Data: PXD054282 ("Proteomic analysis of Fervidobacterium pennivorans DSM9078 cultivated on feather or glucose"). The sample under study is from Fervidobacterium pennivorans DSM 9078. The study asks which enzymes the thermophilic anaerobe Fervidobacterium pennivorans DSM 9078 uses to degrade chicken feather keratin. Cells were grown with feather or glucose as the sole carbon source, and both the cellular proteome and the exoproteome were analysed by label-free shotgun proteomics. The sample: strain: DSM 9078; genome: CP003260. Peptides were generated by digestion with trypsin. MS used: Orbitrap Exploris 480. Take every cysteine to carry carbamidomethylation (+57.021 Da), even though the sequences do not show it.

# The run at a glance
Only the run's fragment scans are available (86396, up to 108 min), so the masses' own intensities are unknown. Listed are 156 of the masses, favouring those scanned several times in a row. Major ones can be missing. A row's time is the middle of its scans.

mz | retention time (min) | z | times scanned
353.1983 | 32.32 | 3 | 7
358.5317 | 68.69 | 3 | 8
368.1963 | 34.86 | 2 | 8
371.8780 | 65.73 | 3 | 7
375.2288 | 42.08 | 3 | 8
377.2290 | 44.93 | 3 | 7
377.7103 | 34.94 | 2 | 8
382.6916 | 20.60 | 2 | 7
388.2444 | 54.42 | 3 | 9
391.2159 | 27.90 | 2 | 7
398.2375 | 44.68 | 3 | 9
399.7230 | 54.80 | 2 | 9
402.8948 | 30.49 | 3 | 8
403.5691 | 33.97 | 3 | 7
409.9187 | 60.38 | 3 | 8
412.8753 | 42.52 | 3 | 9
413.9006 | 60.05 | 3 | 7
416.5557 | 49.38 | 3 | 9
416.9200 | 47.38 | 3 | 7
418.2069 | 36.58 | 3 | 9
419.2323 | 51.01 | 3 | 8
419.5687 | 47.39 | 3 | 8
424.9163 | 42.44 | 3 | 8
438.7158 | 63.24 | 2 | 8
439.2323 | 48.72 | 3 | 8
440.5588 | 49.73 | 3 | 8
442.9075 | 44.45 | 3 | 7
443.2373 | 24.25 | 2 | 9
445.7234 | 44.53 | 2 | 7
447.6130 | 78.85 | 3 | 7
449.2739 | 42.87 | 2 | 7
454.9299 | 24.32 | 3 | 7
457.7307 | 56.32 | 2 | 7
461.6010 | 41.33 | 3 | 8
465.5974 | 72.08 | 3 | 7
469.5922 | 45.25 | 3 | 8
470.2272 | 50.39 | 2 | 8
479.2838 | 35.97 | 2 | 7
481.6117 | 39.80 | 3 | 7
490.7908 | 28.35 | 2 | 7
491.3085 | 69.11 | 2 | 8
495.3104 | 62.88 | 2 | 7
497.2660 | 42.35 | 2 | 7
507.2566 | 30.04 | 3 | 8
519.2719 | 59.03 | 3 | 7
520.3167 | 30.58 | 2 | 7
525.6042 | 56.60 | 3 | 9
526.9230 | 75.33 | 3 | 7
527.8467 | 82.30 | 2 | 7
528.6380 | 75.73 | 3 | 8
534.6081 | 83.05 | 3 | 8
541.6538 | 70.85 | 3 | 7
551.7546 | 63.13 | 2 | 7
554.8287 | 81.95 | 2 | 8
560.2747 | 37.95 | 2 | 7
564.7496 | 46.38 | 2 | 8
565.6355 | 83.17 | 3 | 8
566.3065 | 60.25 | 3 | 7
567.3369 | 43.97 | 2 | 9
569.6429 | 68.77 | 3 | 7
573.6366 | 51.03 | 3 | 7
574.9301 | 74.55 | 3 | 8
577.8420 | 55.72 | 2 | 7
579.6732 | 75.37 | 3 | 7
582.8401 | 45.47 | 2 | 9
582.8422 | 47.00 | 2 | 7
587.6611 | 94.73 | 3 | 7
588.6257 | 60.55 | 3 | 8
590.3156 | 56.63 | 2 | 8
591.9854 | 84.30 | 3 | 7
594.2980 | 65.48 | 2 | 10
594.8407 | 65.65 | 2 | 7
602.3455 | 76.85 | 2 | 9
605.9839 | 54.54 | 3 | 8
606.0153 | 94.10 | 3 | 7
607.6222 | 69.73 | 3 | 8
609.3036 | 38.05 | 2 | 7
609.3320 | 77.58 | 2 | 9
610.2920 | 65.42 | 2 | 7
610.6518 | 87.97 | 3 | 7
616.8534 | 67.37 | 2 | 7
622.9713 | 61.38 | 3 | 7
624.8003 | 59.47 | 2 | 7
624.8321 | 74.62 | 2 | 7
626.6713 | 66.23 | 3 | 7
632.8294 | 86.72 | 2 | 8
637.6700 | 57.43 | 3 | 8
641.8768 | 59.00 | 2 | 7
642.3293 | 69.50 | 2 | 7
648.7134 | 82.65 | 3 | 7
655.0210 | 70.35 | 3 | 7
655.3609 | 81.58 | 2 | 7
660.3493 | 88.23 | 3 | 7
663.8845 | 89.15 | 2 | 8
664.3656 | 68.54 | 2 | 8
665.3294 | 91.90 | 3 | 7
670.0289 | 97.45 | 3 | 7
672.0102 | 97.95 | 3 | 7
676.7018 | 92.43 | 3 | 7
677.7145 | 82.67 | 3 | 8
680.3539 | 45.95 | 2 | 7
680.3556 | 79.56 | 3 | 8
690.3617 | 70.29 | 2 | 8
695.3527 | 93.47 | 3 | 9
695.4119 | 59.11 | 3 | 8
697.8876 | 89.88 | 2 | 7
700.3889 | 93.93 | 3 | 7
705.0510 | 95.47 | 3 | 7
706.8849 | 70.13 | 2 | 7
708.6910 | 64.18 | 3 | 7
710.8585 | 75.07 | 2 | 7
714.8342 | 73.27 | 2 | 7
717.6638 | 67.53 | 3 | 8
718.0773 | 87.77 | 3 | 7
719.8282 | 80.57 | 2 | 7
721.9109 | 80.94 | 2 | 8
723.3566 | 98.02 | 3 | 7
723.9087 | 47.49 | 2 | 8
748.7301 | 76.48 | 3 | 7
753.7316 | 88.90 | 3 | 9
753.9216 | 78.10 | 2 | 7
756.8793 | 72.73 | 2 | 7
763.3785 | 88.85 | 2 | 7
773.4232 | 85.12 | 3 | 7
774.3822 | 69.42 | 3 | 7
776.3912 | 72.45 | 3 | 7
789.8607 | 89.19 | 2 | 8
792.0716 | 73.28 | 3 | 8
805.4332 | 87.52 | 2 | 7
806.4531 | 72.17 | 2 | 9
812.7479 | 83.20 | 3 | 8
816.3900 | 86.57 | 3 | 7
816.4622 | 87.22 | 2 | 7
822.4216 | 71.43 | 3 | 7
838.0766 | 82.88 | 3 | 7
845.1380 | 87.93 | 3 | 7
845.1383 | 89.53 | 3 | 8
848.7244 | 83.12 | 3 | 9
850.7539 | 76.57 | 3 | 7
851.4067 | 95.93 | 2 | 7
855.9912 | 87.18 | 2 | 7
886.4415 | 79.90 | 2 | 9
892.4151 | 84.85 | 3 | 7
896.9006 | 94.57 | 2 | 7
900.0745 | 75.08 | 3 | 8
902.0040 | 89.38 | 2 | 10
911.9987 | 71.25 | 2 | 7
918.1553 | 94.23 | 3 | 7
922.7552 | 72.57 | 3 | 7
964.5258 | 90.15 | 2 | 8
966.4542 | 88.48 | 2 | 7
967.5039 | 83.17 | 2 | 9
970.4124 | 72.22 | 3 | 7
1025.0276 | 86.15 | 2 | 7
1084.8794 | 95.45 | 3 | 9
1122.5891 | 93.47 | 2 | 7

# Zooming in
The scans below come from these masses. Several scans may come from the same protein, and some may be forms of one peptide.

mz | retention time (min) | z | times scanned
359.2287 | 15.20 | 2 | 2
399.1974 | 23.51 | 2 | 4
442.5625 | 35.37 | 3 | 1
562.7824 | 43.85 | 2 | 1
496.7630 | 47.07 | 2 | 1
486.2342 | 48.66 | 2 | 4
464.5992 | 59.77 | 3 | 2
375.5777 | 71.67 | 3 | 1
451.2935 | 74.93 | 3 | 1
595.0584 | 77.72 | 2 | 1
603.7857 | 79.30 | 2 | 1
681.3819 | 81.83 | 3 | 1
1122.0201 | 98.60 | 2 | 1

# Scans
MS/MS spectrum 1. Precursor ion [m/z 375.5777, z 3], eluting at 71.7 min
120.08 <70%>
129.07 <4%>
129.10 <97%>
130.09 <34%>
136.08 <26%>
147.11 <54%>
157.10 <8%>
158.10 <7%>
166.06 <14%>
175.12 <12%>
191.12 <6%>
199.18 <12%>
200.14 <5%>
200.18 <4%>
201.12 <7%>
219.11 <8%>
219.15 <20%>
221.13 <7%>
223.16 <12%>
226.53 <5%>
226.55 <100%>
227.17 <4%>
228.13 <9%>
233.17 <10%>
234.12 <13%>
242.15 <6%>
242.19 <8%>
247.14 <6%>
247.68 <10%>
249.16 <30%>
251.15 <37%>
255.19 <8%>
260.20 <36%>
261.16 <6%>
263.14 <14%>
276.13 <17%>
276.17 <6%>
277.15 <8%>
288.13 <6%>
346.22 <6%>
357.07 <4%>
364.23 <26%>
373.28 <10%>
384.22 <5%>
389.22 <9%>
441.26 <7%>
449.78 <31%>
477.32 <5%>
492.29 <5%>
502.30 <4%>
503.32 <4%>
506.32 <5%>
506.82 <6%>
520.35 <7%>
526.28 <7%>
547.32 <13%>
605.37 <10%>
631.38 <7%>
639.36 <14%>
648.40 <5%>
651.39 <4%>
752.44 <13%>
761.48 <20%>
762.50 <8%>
Match: LIHLQFILK
ID confidence: 0.99
Peak assignments:
| m/z | ion |
|---|---|
| 129.10 | y1-H2O |
| 120.08 | Imm-F |
| 147.11 | y1 |
| 260.20 | y2 |
| 130.09 | y1-NH3 |
| 449.78 | y7++ |
| 364.23 | b3 |
| 761.48 | y6 |
| 752.44 | b6 |
| 199.18 | a2 |
| 605.37 | b5 |
| 373.28 | y3 |
| 389.22 | internal LQF |
| 242.19 | y2-H2O |
| 526.28 | internal HLQF |
| 520.35 | y4 |
| 631.38 | y5-NH3 |
| 441.26 | y7-NH3++ |
| 346.22 | b3-H2O |
| 492.29 | internal IHLQ |
| 506.32 | y8++ |
| 477.32 | b4 |
| 648.40 | y5 |
| 503.32 | y4-NH3 |
| 200.18 | a2 isotope |
| 227.17 | b2 |
| 502.30 | internal LQFI |

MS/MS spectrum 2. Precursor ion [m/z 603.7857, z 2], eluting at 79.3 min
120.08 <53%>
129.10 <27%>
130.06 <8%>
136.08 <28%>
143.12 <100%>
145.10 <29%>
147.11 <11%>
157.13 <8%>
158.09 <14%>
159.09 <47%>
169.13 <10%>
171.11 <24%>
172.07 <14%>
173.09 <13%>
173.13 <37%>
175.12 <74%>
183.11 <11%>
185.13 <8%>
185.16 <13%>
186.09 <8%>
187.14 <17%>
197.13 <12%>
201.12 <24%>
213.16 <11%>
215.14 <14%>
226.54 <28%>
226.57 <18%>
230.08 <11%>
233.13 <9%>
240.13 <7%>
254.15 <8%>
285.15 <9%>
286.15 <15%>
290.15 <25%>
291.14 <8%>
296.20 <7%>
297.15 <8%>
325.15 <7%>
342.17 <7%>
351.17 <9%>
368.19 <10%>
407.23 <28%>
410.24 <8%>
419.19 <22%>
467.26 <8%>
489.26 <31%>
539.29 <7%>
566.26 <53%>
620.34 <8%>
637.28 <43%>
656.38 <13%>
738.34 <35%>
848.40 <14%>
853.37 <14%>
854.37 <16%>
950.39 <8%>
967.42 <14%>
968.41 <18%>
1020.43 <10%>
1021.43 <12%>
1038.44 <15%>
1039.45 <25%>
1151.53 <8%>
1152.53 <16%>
Match: TAWMFYPYK
ID confidence: 0.95
Peak assignments:
| m/z | ion |
|---|---|
| 120.08 | Imm-F |
| 159.09 | Imm-W |
| 637.28 | b5 |
| 145.10 | a2 |
| 136.08 | Imm-Y |
| 407.23 | y3 |
| 129.10 | y1-H2O |
| 848.40 | y6 |
| 173.09 | b2 |
| 147.11 | y1 |

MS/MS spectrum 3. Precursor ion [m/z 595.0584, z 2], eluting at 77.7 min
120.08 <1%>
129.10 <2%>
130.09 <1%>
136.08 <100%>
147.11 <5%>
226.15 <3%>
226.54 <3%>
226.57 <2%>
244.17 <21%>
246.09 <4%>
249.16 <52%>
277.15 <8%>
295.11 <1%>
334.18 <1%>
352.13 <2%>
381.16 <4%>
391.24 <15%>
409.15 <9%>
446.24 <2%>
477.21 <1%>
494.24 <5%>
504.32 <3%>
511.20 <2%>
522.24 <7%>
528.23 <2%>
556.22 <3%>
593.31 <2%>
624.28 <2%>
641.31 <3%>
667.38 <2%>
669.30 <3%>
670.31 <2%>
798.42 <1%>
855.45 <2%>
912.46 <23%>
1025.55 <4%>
Match: unidentified
Seems to contain ions of: YLGGMYIFPK/2 at m/z 594.81, with y1 147.11, y2 244.17, b2 277.15, b3 334.18, y3 391.24, y4 504.32, b5 522.24, y5 667.38, y6 798.42, y7 855.45, y8 912.46, y9 1025.55

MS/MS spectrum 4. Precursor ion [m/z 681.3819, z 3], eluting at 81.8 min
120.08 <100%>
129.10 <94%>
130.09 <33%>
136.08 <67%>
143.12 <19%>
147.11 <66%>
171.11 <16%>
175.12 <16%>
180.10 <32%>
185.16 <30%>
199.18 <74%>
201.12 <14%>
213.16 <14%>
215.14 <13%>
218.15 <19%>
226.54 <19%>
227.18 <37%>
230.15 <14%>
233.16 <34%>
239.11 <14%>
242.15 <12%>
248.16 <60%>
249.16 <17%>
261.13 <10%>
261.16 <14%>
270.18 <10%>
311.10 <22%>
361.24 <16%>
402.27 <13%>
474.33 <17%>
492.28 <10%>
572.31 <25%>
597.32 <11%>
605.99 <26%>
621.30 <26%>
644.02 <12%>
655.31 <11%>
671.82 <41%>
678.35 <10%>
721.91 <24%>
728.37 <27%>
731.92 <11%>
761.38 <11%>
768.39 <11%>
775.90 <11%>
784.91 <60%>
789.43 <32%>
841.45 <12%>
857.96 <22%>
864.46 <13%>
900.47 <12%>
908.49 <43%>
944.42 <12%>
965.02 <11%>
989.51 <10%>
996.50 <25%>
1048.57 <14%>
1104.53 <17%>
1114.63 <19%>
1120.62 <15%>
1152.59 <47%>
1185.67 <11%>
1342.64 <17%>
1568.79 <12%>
Match: ILTHDLTRENLFDILTK
ID confidence: 0.99
Peak assignments:
| m/z | ion |
|---|---|
| 120.08 | Imm-F |
| 129.10 | y1-H2O |
| 199.18 | a2 |
| 147.11 | y1 |
| 248.16 | y2 |
| 784.91 | b13++ |
| 908.49 | y15++ |
| 227.18 | b2 |
| 233.16 | internal LF-CO |
| 130.09 | y1-NH3 |
| 789.43 | y13++ |
| 605.99 | y15+++ |
| 572.31 | y14+++ |
| 857.96 | y14++ |
| 474.33 | y4 |
| 361.24 | y3 |
| 261.16 | internal LF |
| 230.15 | y2-H2O |
| 239.11 | internal TH |
| 215.14 | internal LT |
| 841.45 | b14++ |
| 1568.79 | b13 |
| 965.02 | y16++ |
| 775.90 | b13-H2O++ |
| 731.92 | y12++ |
| 597.32 | b10++ |

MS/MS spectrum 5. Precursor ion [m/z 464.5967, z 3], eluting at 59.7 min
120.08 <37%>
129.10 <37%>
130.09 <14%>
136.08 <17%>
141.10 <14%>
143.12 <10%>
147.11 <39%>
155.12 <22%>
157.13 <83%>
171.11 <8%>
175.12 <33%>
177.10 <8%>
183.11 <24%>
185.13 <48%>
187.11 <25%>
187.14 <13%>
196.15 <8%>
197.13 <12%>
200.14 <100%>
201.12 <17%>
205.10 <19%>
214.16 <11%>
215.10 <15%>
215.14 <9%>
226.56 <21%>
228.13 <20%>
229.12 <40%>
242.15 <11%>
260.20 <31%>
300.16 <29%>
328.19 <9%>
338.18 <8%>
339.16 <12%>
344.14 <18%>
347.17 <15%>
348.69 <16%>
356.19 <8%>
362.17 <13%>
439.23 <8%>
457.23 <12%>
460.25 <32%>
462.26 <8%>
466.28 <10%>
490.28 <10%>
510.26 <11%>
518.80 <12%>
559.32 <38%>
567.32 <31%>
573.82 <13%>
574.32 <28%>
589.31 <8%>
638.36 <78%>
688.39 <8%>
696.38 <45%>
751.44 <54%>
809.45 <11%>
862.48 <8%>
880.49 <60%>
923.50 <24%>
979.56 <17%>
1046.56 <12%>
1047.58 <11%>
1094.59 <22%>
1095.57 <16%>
Match: NIQLNIHVIGDR
ID confidence: 0.99
Peak assignments:
| m/z | ion |
|---|---|
| 200.14 | a2 |
| 696.38 | y6 |
| 559.32 | y5 |
| 175.12 | y1 |
| 460.25 | y4 |
| 574.32 | y10-NH3++ |
| 923.50 | y8 |
| 228.13 | b2 |
| 348.69 | y6++ |
| 347.17 | y3 |
| 573.82 | y10-H2O++ |
| 339.16 | b3-NH3 |
| 518.80 | y9++ |
| 356.19 | b3 |
| 462.26 | y8++ |
| 338.18 | b3-H2O |

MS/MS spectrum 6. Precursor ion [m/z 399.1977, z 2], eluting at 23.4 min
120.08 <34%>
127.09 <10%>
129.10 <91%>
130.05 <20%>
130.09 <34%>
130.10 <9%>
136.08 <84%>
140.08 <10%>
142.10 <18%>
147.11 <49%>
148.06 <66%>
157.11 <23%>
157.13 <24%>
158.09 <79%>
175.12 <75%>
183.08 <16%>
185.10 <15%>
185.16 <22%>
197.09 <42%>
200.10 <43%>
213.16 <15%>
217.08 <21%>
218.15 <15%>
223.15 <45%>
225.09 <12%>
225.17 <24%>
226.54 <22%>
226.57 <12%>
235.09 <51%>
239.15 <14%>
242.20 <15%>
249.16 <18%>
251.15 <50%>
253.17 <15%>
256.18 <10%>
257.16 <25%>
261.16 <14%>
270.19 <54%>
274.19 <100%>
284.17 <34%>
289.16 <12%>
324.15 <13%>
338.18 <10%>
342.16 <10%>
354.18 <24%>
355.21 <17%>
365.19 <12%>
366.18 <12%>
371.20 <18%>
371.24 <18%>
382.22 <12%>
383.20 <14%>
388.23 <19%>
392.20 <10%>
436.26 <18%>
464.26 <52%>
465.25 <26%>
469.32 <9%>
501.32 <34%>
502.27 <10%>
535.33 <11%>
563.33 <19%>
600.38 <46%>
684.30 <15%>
Match: not identified

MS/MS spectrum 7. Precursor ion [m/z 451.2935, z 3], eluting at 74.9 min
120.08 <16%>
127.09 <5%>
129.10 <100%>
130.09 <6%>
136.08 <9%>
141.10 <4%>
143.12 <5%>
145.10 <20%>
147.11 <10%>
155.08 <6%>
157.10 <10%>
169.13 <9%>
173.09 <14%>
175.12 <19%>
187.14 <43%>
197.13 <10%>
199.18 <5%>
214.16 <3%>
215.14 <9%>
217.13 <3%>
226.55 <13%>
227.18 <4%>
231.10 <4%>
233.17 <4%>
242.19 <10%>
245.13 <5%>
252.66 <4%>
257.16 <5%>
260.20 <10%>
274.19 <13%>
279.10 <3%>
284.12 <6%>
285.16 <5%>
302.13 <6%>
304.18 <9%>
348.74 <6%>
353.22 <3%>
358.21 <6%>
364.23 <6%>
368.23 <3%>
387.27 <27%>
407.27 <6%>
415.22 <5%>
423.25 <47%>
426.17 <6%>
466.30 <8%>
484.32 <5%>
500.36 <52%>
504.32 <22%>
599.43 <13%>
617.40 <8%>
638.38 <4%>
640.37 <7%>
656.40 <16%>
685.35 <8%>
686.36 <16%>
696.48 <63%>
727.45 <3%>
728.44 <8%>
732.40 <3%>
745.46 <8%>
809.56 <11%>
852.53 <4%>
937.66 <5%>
Match: ATELKIPVLLVR
ID confidence: 0.99
Peak assignments:
| m/z | ion |
|---|---|
| 696.48 | y6 |
| 500.36 | y4 |
| 387.27 | y3 |
| 145.10 | a2 |
| 175.12 | y1 |
| 656.40 | b6 |
| 173.09 | b2 |
| 274.19 | y2 |
| 599.43 | y5 |
| 809.56 | y7 |
| 155.08 | b2-H2O |
| 348.74 | y6++ |
| 302.13 | b3 |
| 284.12 | b3-H2O |
| 257.16 | y2-NH3 |
| 484.32 | internal ELKI |
| 415.22 | b4 |
| 937.66 | y8 |
| 852.53 | b8 |
| 638.38 | b6-H2O |
| 368.23 | b7-H2O++ |

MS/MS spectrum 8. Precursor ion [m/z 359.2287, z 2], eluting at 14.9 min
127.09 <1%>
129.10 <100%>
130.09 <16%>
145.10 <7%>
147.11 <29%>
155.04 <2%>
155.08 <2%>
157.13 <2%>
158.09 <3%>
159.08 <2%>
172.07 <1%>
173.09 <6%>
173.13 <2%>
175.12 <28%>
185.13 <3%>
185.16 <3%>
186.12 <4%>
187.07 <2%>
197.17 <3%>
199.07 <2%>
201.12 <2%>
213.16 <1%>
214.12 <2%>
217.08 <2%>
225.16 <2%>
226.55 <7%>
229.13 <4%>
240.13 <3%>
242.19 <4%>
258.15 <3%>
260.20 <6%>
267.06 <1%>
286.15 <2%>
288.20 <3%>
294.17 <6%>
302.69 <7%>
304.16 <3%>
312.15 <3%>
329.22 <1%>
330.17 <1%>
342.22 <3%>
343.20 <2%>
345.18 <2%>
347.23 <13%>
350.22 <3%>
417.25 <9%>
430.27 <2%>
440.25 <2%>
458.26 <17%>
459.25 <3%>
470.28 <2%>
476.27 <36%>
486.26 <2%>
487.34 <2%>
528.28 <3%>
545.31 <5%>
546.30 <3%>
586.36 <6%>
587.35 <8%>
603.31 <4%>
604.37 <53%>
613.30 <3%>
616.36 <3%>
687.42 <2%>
Match: none found

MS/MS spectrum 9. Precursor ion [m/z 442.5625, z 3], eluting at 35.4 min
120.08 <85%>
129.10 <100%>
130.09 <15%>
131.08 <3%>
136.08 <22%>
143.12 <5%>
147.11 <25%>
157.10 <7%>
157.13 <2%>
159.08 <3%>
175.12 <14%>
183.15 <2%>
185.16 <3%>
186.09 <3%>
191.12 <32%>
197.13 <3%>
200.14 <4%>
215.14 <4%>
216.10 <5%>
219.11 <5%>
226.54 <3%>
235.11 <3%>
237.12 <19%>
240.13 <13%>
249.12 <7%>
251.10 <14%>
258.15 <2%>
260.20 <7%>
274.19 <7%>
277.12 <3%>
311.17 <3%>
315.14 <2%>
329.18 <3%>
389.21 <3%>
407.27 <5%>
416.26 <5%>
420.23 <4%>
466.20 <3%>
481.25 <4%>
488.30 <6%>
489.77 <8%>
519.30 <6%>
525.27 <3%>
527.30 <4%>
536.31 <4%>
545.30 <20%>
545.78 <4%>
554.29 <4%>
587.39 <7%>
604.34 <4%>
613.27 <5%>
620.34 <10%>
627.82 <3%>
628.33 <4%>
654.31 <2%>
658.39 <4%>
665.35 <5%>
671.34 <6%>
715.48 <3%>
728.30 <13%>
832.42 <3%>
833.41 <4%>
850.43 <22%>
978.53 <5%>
Match: AFEKGQEEFLK
ID confidence: 0.99
Peak assignments:
| m/z | ion |
|---|---|
| 129.10 | y1-H2O |
| 120.08 | Imm-F |
| 191.12 | a2 |
| 147.11 | y1 |
| 850.43 | y7 |
| 130.09 | y1-NH3 |
| 489.77 | y8++ |
| 260.20 | y2 |
| 665.35 | y5 |
| 219.11 | b2 |
| 407.27 | y3 |
| 978.53 | y8 |
| 554.29 | y9++ |
| 833.41 | y7-NH3 |
| 536.31 | y4 |
| 628.33 | y10++ isotope |
| 481.25 | y8-NH3++ |
| 627.82 | y10++ |
| 832.42 | y7-H2O |

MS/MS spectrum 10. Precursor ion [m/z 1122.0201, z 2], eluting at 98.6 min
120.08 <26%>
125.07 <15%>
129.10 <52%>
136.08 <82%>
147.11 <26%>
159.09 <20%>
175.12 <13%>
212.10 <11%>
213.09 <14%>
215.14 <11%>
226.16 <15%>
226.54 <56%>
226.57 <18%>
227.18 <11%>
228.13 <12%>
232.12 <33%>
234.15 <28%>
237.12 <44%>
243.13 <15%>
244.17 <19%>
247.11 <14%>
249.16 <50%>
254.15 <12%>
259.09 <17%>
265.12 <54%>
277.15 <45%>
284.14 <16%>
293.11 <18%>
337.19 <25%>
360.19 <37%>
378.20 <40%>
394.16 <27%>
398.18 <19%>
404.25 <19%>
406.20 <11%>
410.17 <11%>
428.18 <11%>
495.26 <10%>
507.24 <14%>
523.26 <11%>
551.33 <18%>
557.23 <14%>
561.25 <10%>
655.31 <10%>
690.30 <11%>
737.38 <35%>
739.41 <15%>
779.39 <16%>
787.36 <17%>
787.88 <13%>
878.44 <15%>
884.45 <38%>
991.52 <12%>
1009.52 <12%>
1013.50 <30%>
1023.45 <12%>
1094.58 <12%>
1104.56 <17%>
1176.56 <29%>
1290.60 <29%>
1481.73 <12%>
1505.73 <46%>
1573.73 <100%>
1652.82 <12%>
Match: LYTYEPWNYEFGEFGISK
ID confidence: 0.99
Peak assignments:
| m/z | ion |
|---|---|
| 1573.73 | y13 |
| 136.08 | Imm-Y |
| 265.12 | internal YT |
| 129.10 | y1-H2O |
| 249.16 | a2 |
| 277.15 | b2 |
| 237.12 | internal YT-CO |
| 378.20 | b3 |
| 884.45 | y8 |
| 360.19 | b3-H2O |
| 737.38 | y7 |
| 1013.50 | y9 |
| 1290.60 | y11 |
| 1176.56 | y10 |
| 234.15 | y2 |
| 394.16 | internal TYE |
| 147.11 | y1 |
| 120.08 | Imm-F |
| 159.09 | Imm-W |
| 398.18 | internal PWN |
| 404.25 | y4 |
| 293.11 | internal YE |
| 787.36 | y13++ |
| 284.14 | internal PW |
| 247.11 | internal YT-H2O |
| 507.24 | y9++ |
| 410.17 | internal YTY-H2O |
| 428.18 | internal YTY |
| 523.26 | b4-H2O |

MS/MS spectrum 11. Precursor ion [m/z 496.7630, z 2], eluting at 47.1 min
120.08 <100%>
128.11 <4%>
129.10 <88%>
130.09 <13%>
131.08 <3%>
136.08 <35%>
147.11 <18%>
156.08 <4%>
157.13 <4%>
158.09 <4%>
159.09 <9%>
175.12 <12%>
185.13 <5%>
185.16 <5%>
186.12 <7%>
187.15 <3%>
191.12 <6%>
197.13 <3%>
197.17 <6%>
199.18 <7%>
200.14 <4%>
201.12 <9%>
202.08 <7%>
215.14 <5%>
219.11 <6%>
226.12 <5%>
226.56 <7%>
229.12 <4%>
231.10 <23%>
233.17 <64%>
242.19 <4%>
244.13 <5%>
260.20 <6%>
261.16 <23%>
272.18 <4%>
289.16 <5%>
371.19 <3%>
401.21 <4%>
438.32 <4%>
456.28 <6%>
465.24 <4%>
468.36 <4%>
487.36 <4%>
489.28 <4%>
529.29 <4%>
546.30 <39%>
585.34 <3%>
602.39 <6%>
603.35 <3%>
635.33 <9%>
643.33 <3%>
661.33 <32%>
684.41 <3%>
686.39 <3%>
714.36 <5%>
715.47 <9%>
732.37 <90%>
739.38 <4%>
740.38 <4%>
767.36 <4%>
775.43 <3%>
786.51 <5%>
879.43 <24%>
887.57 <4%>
Match: LFADGSLGGR
ID confidence: 0.98
Peak assignments:
| m/z | ion |
|---|---|
| 120.08 | Imm-F |
| 732.37 | y8 |
| 233.17 | a2 |
| 546.30 | y6 |
| 661.33 | y7 |
| 879.43 | y9 |
| 261.16 | b2 |
| 175.12 | y1 |
| 201.12 | internal SL |
| 191.12 | internal FA-CO |
| 219.11 | internal FA |
| 289.16 | y3 |
| 714.36 | y8-H2O |
| 158.09 | y1-NH3 |
| 489.28 | y5 |
Probable co-eluting peptide: KLLTM[+15.9949]TALDKVIK/3 at m/z 497.31, with y1 147.11, b2 242.19, y2 260.20, y4 487.36, y5 602.39, b5 603.35, y6 715.47, y7 786.51

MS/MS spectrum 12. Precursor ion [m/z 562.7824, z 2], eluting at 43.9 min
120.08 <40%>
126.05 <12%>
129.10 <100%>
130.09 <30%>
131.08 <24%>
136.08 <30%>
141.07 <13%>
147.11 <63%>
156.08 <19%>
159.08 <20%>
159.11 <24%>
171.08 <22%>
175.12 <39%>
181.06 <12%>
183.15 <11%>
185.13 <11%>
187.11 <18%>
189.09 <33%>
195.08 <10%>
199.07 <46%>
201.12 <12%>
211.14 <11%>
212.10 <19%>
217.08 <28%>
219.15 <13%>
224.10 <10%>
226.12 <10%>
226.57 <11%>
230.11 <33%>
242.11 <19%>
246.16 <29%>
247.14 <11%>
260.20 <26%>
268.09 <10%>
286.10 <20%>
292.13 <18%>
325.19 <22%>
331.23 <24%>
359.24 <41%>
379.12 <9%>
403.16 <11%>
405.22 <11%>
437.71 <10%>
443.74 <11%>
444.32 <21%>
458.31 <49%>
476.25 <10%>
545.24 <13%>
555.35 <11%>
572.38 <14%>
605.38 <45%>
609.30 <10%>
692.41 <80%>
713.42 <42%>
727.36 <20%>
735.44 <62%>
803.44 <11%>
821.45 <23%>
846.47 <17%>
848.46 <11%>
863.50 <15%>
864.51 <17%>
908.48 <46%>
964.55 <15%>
Match: ESSESFVIAR
ID confidence: 0.99
Peak assignments:
| m/z | ion |
|---|---|
| 692.41 | y6 |
| 458.31 | y4 |
| 199.07 | b2-H2O |
| 908.48 | y8 |
| 605.38 | y5 |
| 359.24 | y3 |
| 120.08 | Imm-F |
| 175.12 | y1 |
| 189.09 | a2 |
| 246.16 | y2 |
| 217.08 | b2 |
| 821.45 | y7 |
| 286.10 | b3-H2O |
| 803.44 | y7-H2O |

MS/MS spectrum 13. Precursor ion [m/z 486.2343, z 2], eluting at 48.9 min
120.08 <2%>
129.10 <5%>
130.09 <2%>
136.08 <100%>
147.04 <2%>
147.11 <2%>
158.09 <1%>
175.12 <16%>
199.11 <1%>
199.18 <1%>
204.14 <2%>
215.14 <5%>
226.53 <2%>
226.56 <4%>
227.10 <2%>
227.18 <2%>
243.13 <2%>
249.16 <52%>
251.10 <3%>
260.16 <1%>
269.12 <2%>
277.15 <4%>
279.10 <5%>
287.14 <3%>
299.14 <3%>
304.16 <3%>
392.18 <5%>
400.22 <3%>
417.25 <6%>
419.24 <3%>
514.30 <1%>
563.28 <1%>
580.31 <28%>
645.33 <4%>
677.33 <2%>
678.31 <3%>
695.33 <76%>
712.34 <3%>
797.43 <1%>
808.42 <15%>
Match: unassigned
Seems to contain ions of: YIDYLER/2 at m/z 486.24, with y1 175.12, b2 277.15, y2 304.16, b3 392.18, y3 417.25, y4 580.31, y5 695.33, y6 808.42

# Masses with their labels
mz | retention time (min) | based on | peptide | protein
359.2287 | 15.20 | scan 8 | no label | -
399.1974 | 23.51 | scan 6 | no label | -
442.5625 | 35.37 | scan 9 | AFEKGQEEFLK | TIM-barrel fold metal-dependent hydrolase (H9UET1)
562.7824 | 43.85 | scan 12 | ESSESFVIAR | TIM-barrel fold metal-dependent hydrolase (H9UET1)
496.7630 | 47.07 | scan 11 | LFADGSLGGR | TIM-barrel fold metal-dependent hydrolase (H9UET1)
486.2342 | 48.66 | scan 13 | no label | -
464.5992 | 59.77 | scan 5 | NIQLNIHVIGDR | TIM-barrel fold metal-dependent hydrolase (H9UET1)
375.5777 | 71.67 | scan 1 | LIHLQFILK | TIM-barrel fold metal-dependent hydrolase (H9UET1)
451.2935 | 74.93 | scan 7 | ATELKIPVLLVR | TIM-barrel fold metal-dependent hydrolase (H9UET1)
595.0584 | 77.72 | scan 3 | no label | -
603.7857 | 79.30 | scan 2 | TAWMFYPYK | TIM-barrel fold metal-dependent hydrolase (H9UET1)
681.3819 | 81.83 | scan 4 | ILTHDLTRENLFDILTK | TIM-barrel fold metal-dependent hydrolase (H9UET1)
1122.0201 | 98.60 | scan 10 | LYTYEPWNYEFGEFGISK | TIM-barrel fold metal-dependent hydrolase (H9UET1)

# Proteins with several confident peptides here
- Scans 1, 2, 4, 5, 7, 9, 10, 11 and 12: 9 peptides of TIM-barrel fold metal-dependent hydrolase (Ferpe_1976, H9UET1). These scans cover residues 61-77, 80-89, 103-114, 160-170, 204-221, 227-245, 270-281 and 301-309 of its 437 residues.